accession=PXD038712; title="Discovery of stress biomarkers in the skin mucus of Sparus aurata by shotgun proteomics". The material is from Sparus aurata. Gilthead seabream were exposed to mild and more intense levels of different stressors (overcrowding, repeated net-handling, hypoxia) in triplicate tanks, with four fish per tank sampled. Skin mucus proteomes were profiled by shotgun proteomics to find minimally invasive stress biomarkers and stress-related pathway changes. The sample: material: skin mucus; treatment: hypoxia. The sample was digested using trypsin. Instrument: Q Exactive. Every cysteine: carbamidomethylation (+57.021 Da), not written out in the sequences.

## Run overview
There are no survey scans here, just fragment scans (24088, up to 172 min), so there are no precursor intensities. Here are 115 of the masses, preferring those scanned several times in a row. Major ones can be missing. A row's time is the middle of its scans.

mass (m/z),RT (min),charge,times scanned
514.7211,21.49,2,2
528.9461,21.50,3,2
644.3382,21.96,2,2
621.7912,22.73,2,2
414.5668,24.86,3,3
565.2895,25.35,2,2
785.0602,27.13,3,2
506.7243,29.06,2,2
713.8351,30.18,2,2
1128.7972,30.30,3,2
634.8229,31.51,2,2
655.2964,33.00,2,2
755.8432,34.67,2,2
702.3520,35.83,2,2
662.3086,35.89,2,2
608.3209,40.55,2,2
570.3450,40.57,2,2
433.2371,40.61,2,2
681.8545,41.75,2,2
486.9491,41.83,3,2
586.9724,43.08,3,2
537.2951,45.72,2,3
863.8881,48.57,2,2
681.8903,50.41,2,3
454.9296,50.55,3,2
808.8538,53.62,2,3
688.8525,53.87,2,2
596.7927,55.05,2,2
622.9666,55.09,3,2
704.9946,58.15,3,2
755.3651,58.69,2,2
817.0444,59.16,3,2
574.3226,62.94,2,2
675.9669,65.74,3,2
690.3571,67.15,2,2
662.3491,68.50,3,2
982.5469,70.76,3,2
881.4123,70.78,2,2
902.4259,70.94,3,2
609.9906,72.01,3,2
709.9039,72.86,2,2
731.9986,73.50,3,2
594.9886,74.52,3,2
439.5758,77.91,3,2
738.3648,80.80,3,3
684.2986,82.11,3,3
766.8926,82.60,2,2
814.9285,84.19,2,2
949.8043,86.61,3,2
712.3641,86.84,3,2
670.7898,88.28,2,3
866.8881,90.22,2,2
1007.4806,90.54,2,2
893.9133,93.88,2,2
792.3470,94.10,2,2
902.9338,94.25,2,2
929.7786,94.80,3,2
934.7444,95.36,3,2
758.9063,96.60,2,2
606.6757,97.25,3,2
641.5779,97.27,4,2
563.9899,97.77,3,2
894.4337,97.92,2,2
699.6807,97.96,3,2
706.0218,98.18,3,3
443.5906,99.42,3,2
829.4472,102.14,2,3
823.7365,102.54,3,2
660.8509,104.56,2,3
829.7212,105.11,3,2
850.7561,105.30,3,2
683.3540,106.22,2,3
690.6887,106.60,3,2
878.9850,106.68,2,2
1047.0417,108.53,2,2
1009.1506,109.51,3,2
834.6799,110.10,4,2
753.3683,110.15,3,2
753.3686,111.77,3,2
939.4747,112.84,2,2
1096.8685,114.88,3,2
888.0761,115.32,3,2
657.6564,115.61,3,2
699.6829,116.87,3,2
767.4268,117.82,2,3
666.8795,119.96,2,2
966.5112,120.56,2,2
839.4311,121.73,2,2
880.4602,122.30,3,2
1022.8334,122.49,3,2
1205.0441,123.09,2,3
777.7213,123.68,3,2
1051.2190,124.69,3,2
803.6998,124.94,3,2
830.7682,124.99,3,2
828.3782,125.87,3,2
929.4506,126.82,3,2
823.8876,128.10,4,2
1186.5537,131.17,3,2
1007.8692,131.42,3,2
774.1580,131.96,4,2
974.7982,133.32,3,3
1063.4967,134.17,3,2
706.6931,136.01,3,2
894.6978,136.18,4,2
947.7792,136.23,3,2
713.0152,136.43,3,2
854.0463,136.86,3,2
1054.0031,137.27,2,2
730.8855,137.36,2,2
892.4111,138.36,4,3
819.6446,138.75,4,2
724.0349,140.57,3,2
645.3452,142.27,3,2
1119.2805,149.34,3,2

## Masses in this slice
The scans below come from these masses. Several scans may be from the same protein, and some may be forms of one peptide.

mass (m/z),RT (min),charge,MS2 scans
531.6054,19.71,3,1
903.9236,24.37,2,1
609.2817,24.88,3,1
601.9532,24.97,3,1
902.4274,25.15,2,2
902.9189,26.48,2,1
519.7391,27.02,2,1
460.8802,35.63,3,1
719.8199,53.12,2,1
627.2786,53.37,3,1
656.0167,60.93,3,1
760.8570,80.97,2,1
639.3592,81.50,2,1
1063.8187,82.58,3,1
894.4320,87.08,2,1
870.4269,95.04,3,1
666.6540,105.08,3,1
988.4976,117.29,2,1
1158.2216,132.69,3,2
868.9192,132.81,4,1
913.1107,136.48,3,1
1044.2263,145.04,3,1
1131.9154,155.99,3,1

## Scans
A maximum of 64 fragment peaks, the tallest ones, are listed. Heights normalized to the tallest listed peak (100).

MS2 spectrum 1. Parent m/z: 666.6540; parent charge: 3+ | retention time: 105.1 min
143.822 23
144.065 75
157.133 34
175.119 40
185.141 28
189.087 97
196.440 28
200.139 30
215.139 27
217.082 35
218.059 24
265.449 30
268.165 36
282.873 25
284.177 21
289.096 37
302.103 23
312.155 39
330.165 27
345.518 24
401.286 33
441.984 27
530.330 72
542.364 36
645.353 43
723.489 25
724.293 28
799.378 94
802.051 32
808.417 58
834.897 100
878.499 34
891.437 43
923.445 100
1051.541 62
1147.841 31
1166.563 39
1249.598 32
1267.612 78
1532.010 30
Best hit: DTLAGCLTDKDYDELLR 0.99
From: Amine oxidase (LOC115589981, A0A671U7Z9)
Assignments:
mz,ion
175.119,y1
189.087,a2
215.139,TL internal
217.082,b2
218.059,GC internal
289.096,AGC internal
312.155,b3-H2O
330.165,b3
401.286,y3
530.330,y4
645.353,y5
799.378,y13++
808.417,y6
834.897,y14++
891.437,y15++
923.445,y7
1051.541,y8
1166.563,y9
1249.598,y10-H2O
1267.612,y10

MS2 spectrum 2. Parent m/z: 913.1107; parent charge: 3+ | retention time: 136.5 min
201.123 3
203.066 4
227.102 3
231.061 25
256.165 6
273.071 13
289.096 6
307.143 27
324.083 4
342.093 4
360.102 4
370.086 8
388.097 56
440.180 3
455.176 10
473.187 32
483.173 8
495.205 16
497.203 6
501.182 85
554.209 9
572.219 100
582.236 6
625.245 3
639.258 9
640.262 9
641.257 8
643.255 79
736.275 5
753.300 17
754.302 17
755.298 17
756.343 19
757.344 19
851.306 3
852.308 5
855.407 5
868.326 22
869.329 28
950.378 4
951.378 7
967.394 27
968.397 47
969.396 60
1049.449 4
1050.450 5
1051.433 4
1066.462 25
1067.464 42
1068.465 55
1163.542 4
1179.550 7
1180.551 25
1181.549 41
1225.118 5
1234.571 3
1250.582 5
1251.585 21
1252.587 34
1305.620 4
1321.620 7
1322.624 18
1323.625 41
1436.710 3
Best hit: none found

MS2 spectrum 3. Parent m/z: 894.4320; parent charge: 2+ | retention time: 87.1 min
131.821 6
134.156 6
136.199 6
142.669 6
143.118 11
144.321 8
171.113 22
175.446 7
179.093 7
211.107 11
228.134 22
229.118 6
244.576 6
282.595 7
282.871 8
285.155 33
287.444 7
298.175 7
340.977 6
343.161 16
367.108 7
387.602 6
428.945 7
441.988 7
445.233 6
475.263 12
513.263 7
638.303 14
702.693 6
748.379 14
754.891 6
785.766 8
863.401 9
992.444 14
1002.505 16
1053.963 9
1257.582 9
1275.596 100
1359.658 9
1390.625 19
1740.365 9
Best hit: GLNLDPSVEDCIATQR 0.99
From: Hexokinase-2 (hk2, A0A671Y8X4)
Assignments:
mz,ion
143.118,a2
171.113,b2
228.134,LN internal
229.118,LD internal
285.155,b3
343.161,NLD internal
475.263,y4
513.263,b5
638.303,y11++
748.379,y6
863.401,y7
992.444,y8
1257.582,y11-H2O
1275.596,y11
1390.625,y12

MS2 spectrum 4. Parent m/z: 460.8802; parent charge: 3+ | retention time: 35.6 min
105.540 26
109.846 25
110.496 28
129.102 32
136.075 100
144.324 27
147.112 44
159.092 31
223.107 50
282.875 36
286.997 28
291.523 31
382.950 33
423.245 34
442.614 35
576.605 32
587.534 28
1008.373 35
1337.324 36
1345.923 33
Best hit: unknown

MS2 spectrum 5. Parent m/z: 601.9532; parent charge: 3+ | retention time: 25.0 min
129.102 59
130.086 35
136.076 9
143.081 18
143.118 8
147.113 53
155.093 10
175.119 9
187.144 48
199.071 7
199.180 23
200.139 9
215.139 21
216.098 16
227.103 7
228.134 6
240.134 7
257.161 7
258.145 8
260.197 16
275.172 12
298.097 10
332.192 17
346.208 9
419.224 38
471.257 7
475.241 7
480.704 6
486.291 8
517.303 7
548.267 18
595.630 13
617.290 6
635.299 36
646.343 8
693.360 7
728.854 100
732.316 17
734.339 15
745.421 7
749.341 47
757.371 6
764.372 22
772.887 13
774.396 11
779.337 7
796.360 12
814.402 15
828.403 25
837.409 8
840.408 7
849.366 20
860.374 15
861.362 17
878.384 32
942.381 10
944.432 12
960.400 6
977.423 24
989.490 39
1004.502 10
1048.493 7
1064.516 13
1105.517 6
Best hit: AATNINNGGLENSESGGAK 0.99
From: Amine oxidase (LOC115589981, A0A671U7Z9)
Assignments:
mz,ion
129.102,y1-H2O
130.086,y1-NH3
143.081,b2
147.113,y1
200.139,y2-H2O
228.134,GGL internal
257.161,y3-H2O
258.145,y3-NH3
275.172,y3
332.192,y4
419.224,y5
471.257,b5
548.267,y6
617.290,y7-H2O
635.299,y7
732.316,y8-NH3
749.341,y8
796.360,b9-NH3
860.374,y9-H2O
861.362,y9-NH3
878.384,y9
1048.493,y11
1105.517,y12

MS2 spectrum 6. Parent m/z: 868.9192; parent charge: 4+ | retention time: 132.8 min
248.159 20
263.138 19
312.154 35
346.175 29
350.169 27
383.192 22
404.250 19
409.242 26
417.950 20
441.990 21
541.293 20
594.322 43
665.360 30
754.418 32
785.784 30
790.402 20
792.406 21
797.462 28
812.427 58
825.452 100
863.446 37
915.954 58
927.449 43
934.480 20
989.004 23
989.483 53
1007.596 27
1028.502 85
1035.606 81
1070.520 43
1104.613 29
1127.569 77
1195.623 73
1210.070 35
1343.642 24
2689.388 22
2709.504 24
Best hit: IIQRDQAPICPVDASGCFTSEVTDFAGQYVK 0.90
From: Isoleucine--tRNA ligase, cytoplasmic (IARS1, A0A671U5C9)
Assignments:
mz,ion
263.138,YV internal
312.154,PVD internal
383.192,PVDA internal
409.242,y3
594.322,y5
665.360,y6
754.418,b6
797.462,a7
812.427,y7
825.452,b7
927.449,y8
1028.502,y9
1127.569,y10
1195.623,b10
1343.642,y12

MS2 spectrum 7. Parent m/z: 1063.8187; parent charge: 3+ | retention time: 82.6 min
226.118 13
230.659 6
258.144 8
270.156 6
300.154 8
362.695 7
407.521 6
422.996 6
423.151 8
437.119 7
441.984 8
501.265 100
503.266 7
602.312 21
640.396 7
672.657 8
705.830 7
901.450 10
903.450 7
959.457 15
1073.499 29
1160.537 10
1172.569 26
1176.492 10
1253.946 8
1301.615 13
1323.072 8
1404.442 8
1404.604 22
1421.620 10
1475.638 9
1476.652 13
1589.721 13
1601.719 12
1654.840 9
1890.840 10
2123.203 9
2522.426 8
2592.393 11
Best hit: LADPNRAYSGDEDALNDAEVNGNWTPQEK 0.90
From: Programmed cell death protein 4 (pdcd4a, A0A671X7B3)
Assignments:
mz,ion
226.118,PQ internal
258.144,y2-H2O
300.154,b3
423.151,YSGD internal
501.265,y4
602.312,y5
901.450,b8
959.457,y8
1073.499,y9
1160.537,b11
1172.569,y10
1301.615,y11
1404.604,b13
1475.638,b14
1476.652,b14 M+1
1601.719,y14

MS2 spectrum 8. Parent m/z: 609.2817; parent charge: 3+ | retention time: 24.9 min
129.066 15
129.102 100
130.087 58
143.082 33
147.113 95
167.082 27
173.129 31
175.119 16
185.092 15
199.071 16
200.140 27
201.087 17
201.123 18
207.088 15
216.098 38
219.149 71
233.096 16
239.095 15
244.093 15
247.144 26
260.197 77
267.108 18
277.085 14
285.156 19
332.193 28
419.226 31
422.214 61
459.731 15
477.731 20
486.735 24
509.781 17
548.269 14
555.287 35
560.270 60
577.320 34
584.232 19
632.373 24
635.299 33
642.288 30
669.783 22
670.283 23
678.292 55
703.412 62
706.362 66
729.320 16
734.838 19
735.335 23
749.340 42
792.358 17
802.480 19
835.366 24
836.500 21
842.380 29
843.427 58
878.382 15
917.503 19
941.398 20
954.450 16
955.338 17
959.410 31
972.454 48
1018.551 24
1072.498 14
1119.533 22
Best hit: no peptide assigned

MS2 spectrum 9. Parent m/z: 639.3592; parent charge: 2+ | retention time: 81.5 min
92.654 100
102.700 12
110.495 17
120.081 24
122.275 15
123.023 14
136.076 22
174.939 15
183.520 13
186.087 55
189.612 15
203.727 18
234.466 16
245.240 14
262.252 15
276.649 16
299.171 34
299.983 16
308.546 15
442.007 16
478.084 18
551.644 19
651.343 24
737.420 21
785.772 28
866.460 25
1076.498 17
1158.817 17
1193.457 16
Best hit: ANLIYQVDTLK 0.90
From: Leucine-rich repeat flightless-interacting protein 2 (LRRFIP2, A0A671XM37)
Assignments:
mz,ion
136.076,immonium Y
186.087,b2
299.171,b3
866.460,y7

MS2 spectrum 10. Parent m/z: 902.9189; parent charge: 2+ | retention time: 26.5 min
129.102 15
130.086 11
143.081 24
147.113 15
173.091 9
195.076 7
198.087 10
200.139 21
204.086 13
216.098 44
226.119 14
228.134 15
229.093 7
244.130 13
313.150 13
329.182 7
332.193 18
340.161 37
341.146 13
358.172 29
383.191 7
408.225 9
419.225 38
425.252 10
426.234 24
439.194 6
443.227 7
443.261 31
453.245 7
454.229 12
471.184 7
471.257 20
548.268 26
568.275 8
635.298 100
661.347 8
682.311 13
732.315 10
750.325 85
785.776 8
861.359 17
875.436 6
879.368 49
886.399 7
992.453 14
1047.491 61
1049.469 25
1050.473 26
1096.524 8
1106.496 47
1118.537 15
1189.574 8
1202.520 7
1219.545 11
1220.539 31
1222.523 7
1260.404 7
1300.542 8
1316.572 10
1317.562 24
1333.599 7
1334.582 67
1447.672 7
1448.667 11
Compared with scan 5, the neutral mass is about 0.99 Da heavier. The peaks in common include that scan's b2, b5, y1, y4, y5, y6 and y7. Moved by the same mass: scan 5's y8 to 750.325, y9 to 879.368, y11 to 1049.469, y12 to 1106.496.
Best hit: AATNINNGGLEN(deam)SESGGAK 0.99
From: Amine oxidase (LOC115589981, A0A671U7Z9)
Assignments:
mz,ion
129.102,y1-H2O
130.086,y1-NH3
143.081,b2
147.113,y1
173.091,AT internal
198.087,TN-H2O internal
200.139,y2-H2O
216.098,TN internal
226.119,b3-H2O
228.134,NI internal
229.093,NN internal
244.130,b3
329.182,TNI internal
332.193,y4
340.161,b4-H2O
341.146,b4-NH3
358.172,b4
419.225,y5
443.227,TNIN internal
443.261,a5
453.245,b5-H2O
454.229,b5-NH3
471.257,b5
548.268,y6
568.275,b6-NH3
635.298,y7
682.311,b7-NH3
732.315,y8-H2O
750.325,y8
861.359,y9-H2O
879.368,y9
992.453,y10
1049.469,y11
1050.473,y11 M+1
1106.496,y12
1202.520,y13-H2O
1220.539,y13
1316.572,y14-H2O
1317.562,y14-NH3
1334.582,y14
1447.672,y15
1448.667,y15 M+1

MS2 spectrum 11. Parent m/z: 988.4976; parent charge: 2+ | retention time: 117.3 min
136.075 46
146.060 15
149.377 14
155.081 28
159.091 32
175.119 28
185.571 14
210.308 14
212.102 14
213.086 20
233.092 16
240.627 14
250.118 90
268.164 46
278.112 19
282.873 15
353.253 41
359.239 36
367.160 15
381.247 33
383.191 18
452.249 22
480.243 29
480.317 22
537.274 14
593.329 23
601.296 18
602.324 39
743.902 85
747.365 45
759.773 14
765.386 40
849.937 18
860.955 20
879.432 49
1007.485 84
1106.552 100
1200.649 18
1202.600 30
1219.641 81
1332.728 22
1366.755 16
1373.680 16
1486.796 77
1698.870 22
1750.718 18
Best hit: NYPDPGLIVQNYGADALR 0.99
From: Isoleucine--tRNA ligase, cytoplasmic (IARS1, A0A671U5C9)
Assignments:
mz,ion
136.075,immonium Y
155.081,PG internal
175.119,y1
213.086,PD internal
250.118,a2
268.164,PGL internal
278.112,b2
359.239,y3
367.160,PDPG internal
381.247,PGLI internal
383.191,DPGL internal
480.243,PDPGL internal
480.317,PGLIV internal
593.329,PDPGLI internal
602.324,y6
743.902,y14++
765.386,y7
849.937,y16++
879.432,y8
1007.485,y9
1106.552,y10
1202.600,y11-NH3
1219.641,y11
1332.728,y12
1486.796,y14
1698.870,y16

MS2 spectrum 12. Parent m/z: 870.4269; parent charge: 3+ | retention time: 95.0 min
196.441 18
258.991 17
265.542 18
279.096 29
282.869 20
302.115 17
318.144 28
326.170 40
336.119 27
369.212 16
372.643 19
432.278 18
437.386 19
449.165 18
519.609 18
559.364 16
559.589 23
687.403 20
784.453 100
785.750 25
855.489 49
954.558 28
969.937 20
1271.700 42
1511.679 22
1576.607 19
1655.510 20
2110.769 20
Best hit: IEGSGSVMSTACGTPGYVAPEVLAQK 0.30 or IEGAGSVM(ox)STACGTPGYVAPEVLAQK 0.30 or another sequence or form 0.40
From: Calcium/calmodulin dependent protein kinase I (CAMK1, A0A671W072), if the peptide is right
Assignments under the best match:
mz,ion
318.144,SVM internal
326.170,PEV internal
687.403,y6
784.453,y7
855.489,y8
954.558,y9
1271.700,y12

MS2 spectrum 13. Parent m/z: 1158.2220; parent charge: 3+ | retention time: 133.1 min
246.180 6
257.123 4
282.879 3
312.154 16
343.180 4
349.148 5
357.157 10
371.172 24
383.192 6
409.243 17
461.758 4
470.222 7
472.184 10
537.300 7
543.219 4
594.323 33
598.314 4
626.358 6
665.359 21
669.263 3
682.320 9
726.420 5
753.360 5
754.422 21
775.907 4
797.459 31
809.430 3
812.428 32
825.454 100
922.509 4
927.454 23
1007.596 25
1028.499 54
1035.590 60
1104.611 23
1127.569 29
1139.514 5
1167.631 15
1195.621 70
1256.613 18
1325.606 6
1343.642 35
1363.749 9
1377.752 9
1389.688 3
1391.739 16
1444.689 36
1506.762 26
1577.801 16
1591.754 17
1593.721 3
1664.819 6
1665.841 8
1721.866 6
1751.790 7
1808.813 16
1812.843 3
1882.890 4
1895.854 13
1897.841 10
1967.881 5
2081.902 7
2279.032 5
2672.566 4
The same neutral mass as scan 6, in a different charge state and at about the same time. Recurring here: that scan's y3, y5, y6, y7, y8, y9, y10 and y12.
Best hit: IIQRDQAPICPVDASGCFTSEVTDFAGQYVK 0.99
From: Isoleucine--tRNA ligase, cytoplasmic (IARS1, A0A671U5C9)
Assignments:
mz,ion
246.180,y2
257.123,AGQ internal
312.154,PVD internal
349.148,GQY internal
357.157,CPV internal
371.172,PIC internal
383.192,PVDA internal
409.243,y3
461.758,b8++
470.222,PVDAS internal
472.184,CPVD internal
537.300,y4
594.323,y5
598.314,b10++
626.358,b5
665.359,y6
682.320,PICPVD internal
726.420,a6
754.422,b6
797.459,a7
812.428,y7
825.454,b7
922.509,b8
927.454,y8
1007.596,a9
1028.499,y9
1035.590,b9
1127.569,y10
1139.514,y21++
1167.631,a10
1195.621,b10
1256.613,y11
1343.642,y12
1363.749,a12
1391.739,b12
1444.689,y13
1506.762,b13
1577.801,b14
1591.754,y14
1721.866,b16
1751.790,y15
1808.813,y16
1895.854,y17
2081.902,y19

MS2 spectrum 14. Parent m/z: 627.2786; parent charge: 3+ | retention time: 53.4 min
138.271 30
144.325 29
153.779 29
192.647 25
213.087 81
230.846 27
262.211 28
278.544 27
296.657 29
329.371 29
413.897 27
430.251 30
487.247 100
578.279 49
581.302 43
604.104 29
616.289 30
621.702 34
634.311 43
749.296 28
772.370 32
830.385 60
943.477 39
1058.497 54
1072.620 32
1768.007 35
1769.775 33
Best hit: RGCLFEDNCFPAEHK 0.60 or another sequence or form 0.40
From: calpain-2 (LOC115597148, A0A671YNN8), if the peptide is right
Assignments:
mz,ion
487.247,b4
581.302,y5
634.311,b5

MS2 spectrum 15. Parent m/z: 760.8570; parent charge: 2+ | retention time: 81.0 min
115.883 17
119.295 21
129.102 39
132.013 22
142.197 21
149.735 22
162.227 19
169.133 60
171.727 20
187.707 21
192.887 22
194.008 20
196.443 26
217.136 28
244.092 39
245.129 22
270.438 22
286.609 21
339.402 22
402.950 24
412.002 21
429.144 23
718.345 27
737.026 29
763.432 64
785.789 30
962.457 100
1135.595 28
Best hit: LMNEAPFYSAYSK 0.90
From: Signal transducing adaptor molecule (SH3 domain and ITAM motif) 2 (STAM2, A0A671X2G9)
Assignments:
mz,ion
129.102,y1-H2O
217.136,a2
245.129,b2
718.345,y6
962.457,y8

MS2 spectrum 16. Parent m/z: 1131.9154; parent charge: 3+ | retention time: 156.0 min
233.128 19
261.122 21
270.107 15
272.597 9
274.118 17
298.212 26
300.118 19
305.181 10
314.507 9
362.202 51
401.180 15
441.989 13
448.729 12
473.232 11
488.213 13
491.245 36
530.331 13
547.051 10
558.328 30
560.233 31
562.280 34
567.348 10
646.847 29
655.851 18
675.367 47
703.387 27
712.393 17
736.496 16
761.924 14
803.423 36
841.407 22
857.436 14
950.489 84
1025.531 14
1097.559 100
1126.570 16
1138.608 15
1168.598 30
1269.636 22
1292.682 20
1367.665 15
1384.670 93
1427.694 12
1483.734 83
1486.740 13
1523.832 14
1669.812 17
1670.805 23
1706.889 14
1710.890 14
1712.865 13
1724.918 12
Best hit: LLAPYPSDPALATLVDSWVDTAFFQLAEGSAK 0.99
From: Aminoacyl tRNA synthetase complex interacting multifunctional protein 2 (AIMP2, A0A671XE01)
Assignments:
mz,ion
233.128,PY-CO internal
261.122,PY internal
274.118,SW internal
298.212,b3
300.118,PSD internal
305.181,y3
362.202,y4
401.180,WVD internal
473.232,y5-H2O
488.213,VDSW internal
491.245,y5
530.331,a5
558.328,b5
560.233,PYPSD internal
562.280,y6
567.348,PALATL internal
675.367,y7
803.423,y8
857.436,b8
950.489,y9
1025.531,b10
1097.559,y10
1138.608,b11
1168.598,y11
1269.636,y12
1292.682,b13-H2O
1384.670,y13
1483.734,y14
1669.812,y15
1670.805,y15 M+1
1706.889,b17-H2O
1724.918,b17

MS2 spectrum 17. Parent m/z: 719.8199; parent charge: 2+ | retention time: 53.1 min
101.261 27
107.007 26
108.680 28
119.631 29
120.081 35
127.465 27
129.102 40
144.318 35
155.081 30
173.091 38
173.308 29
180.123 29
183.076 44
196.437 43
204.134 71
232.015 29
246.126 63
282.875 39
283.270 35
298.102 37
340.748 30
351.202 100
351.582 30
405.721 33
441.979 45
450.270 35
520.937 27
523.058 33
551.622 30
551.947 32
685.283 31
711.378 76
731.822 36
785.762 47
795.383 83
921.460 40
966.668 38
Best hit: EADSDGGEEVVFGK 0.90
From: Exosome RNA helicase MTR4 (MTREX, A0A671V4T6)
Assignments:
mz,ion
120.081,immonium F
129.102,y1-H2O
173.091,a2
183.076,b2-H2O
204.134,y2
298.102,b3-H2O
351.202,y3
450.270,y4
921.460,y9

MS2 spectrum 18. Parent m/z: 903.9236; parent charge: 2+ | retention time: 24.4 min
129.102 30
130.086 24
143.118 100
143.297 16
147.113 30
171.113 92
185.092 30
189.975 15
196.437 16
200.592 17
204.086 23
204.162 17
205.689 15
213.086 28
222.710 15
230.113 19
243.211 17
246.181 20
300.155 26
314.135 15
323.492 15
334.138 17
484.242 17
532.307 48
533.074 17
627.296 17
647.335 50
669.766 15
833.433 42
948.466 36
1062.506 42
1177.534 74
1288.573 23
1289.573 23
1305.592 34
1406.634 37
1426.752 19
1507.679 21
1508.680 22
Best hit: AVETTQDNDSVDSQAVK 0.99
From: G-patch domain and KOW motifs-containing protein (gpkow, A0A671VZY2)
Assignments:
mz,ion
129.102,y1-H2O
130.086,y1-NH3
143.118,a2
147.113,y1
171.113,b2
230.113,TQ internal
246.181,y2
300.155,b3
484.242,b5-H2O
532.307,y5
647.335,y6
833.433,y8
948.466,y9
1062.506,y10
1177.534,y11
1288.573,y12-NH3
1289.573,y12-NH3 M+1
1305.592,y12
1406.634,y13
1507.679,y14
1508.680,y14 M+1

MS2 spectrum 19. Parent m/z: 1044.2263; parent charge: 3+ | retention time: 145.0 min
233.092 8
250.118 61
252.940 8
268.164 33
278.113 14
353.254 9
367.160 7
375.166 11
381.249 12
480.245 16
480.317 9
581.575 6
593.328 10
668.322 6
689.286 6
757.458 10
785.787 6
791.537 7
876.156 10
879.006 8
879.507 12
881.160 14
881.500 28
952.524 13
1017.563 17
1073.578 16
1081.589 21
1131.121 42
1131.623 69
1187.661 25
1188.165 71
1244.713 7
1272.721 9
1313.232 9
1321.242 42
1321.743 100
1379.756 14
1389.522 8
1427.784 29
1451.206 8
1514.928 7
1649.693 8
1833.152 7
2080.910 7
Best hit: NYPDPGLIVQNYGADALRLYLINSPVVR 0.90
From: Isoleucine--tRNA ligase, cytoplasmic (IARS1, A0A671U5C9)
Assignments:
mz,ion
250.118,a2
268.164,PGL internal
278.113,b2
367.160,PDPG internal
375.166,b3
381.249,PGLI internal
480.245,PDPGL internal
480.317,PGLIV internal
593.328,PDPGLI internal
757.458,y13++
879.006,y16++
879.507,y16++ M+1
1017.563,y18++
1081.589,y19++
1131.121,y20++
1131.623,y20++ M+1
1187.661,y21++
1188.165,y21++ M+1
1272.721,y23++
1321.242,y24++
1321.743,y24++ M+1

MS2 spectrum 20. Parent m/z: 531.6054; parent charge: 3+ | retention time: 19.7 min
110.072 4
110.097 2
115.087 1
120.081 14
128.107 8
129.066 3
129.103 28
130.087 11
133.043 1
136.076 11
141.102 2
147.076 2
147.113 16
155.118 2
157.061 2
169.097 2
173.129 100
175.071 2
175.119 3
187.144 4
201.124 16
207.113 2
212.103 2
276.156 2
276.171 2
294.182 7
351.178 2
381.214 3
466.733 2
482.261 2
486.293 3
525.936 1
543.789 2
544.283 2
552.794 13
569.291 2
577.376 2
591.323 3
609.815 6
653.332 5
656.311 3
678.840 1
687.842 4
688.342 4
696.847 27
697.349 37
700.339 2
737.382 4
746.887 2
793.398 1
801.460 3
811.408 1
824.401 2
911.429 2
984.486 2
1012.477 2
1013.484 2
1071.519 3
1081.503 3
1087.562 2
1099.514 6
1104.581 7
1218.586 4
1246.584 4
Best hit: TVSSNPNRPASTSFK 0.99
From: Trichohyalin-like (LOC115581325, A0A671U6P6)
Assignments:
mz,ion
120.081,immonium F
129.103,y1-H2O
130.087,y1-NH3
141.102,PA-CO internal
147.076,SS-CO internal
147.113,y1
157.061,SS-H2O internal
169.097,PA internal
173.129,a2
175.071,SS internal
201.124,b2
212.103,NP internal
276.171,y2-H2O
294.182,y2
381.214,y3
482.261,y4
525.936,precursor-NH3+++
543.789,y10-H2O++
544.283,y10-NH3++
552.794,y10++
569.291,y5
609.815,y11++
653.332,y12++
687.842,y13-H2O++
688.342,y13-H2O++ M+1
696.847,y13++
697.349,y13++ M+1
737.382,y7
1087.562,y10-NH3
1104.581,y10

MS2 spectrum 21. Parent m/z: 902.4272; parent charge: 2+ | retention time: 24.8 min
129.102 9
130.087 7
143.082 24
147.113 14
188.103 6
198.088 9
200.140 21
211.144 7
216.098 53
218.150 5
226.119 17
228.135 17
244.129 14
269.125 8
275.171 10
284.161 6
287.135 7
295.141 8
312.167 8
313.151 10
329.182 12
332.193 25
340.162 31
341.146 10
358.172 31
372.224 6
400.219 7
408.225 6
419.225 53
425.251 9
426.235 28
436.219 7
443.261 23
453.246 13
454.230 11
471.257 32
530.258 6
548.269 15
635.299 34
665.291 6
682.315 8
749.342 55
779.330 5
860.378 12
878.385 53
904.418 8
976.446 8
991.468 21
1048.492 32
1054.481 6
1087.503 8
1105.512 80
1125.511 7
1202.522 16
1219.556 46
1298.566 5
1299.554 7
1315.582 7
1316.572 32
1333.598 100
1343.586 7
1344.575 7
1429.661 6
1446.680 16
The same neutral mass as scan 5, at another charge and at about the same time. Recurring here: that scan's y4, y5, y6, y7, y8, y9, y11 and y12.
Best hit: AATNINNGGLENSESGGAK 0.99
From: Amine oxidase (LOC115589981, A0A671U7Z9)
Assignments:
mz,ion
129.102,y1-H2O
130.087,y1-NH3
143.082,b2
147.113,y1
188.103,TN-CO internal
198.088,TN-H2O internal
200.140,y2-H2O
216.098,TN internal
218.150,y2
226.119,b3-H2O
228.135,NI internal
244.129,b3
269.125,ATN-H2O internal
275.171,y3
287.135,ATN internal
329.182,TNI internal
332.193,y4
340.162,b4-H2O
341.146,b4-NH3
358.172,b4
400.219,ATNI internal
419.225,y5
443.261,a5
453.246,b5-H2O
454.230,b5-NH3
471.257,b5
530.258,y6-H2O
548.269,y6
635.299,y7
682.315,b7-NH3
749.342,y8
860.378,y9-H2O
878.385,y9
991.468,y10
1048.492,y11
1087.503,y12-H2O
1105.512,y12
1202.522,y13-NH3
1219.556,y13
1315.582,y14-H2O
1316.572,y14-NH3
1333.598,y14
1429.661,y15-NH3
1446.680,y15

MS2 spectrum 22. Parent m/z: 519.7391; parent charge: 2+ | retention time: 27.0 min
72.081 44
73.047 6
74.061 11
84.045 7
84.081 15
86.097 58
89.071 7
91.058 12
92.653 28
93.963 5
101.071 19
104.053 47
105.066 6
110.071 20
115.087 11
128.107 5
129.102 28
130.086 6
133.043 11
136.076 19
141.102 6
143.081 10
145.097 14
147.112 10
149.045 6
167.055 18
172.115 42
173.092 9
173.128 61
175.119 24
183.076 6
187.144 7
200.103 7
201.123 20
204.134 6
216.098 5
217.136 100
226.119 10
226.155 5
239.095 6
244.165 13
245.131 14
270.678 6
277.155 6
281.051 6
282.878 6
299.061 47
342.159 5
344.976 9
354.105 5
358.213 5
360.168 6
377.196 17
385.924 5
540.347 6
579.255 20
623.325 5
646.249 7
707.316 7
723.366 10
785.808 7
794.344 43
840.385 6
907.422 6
Best hit: MLSQSDMAR 0.99
From: Programmed cell death protein 4 (pdcd4a, A0A671X7B3)
Assignments:
mz,ion
84.045,immonium Q-NH3
86.097,immonium L/I
101.071,immonium Q
104.053,immonium M
175.119,y1
217.136,a2
245.131,b2
360.168,y3-NH3
377.196,y3
579.255,y5
707.316,y6
794.344,y7
907.422,y8

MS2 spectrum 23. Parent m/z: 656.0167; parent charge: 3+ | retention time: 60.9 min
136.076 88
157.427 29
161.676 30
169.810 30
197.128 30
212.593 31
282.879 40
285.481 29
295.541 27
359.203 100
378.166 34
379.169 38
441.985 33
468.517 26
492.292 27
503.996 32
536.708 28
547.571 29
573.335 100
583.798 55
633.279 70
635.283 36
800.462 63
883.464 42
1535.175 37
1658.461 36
Best hit: VTDLHRESIDNLTIPSR 0.90
From: Isoleucine--tRNA ligase, cytoplasmic (IARS1, A0A671U5C9)
Assignments:
mz,ion
359.203,y3
573.335,y5
583.798,b10++
800.462,y7
883.464,y15++

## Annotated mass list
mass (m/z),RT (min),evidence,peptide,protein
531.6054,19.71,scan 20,TVSSNPNRPASTSFK,Trichohyalin-like (A0A671U6P6)
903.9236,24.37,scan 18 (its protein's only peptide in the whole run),AVETTQDNDSVDSQAVK,gpkow (rests on one peptide)
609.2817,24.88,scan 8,unassigned,-
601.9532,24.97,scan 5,AATNINNGGLENSESGGAK,Amine oxidase (A0A671U7Z9)
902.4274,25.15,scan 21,AATNINNGGLENSESGGAK,Amine oxidase (A0A671U7Z9)
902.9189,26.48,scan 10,AATNINNGGLEN(deam)SESGGAK,Amine oxidase (A0A671U7Z9)
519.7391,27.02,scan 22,MLSQSDMAR,pdcd4a
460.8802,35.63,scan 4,unassigned,-
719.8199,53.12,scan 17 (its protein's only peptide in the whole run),EADSDGGEEVVFGK,MTREX (rests on one peptide)
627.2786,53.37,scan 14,RGCLFEDNCFPAEHK (uncertain),"calpain-2 (A0A671YNN8), if the peptide is right"
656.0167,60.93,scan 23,VTDLHRESIDNLTIPSR,IARS1
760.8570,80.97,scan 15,LMNEAPFYSAYSK,STAM2
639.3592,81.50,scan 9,ANLIYQVDTLK,LRRFIP2
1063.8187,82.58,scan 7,LADPNRAYSGDEDALNDAEVNGNWTPQEK,pdcd4a
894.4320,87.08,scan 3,GLNLDPSVEDCIATQR,hk2
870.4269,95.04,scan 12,IEGSGSVMSTACGTPGYVAPEVLAQK (only a guess),"CAMK1, if the peptide is right"
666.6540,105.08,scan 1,DTLAGCLTDKDYDELLR,Amine oxidase (A0A671U7Z9)
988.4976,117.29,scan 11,NYPDPGLIVQNYGADALR,IARS1
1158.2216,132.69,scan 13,IIQRDQAPICPVDASGCFTSEVTDFAGQYVK,IARS1
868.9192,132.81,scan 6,IIQRDQAPICPVDASGCFTSEVTDFAGQYVK,IARS1
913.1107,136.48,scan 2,unassigned,-
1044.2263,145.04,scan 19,NYPDPGLIVQNYGADALRLYLINSPVVR,IARS1
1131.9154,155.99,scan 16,LLAPYPSDPALATLVDSWVDTAFFQLAEGSAK,AIMP2

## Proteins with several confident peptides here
- Scans 1, 5, 10 and 21: 2 peptides of Amine oxidase (LOC115589981, A0A671U7Z9). These scans cover residues 46-62 and 519-537 of its 542 residues.
- Scans 6, 11, 13, 19 and 23: 4 peptides of Isoleucine--tRNA ligase, cytoplasmic (IARS1, A0A671U5C9). These scans cover residues 367-397, 521-537 and 633-660 of its 1294 residues.
- Scans 7 and 22: 2 peptides of Programmed cell death protein 4 (pdcd4a, A0A671X7B3). These scans cover residues 24-52 and 232-240 of its 468 residues.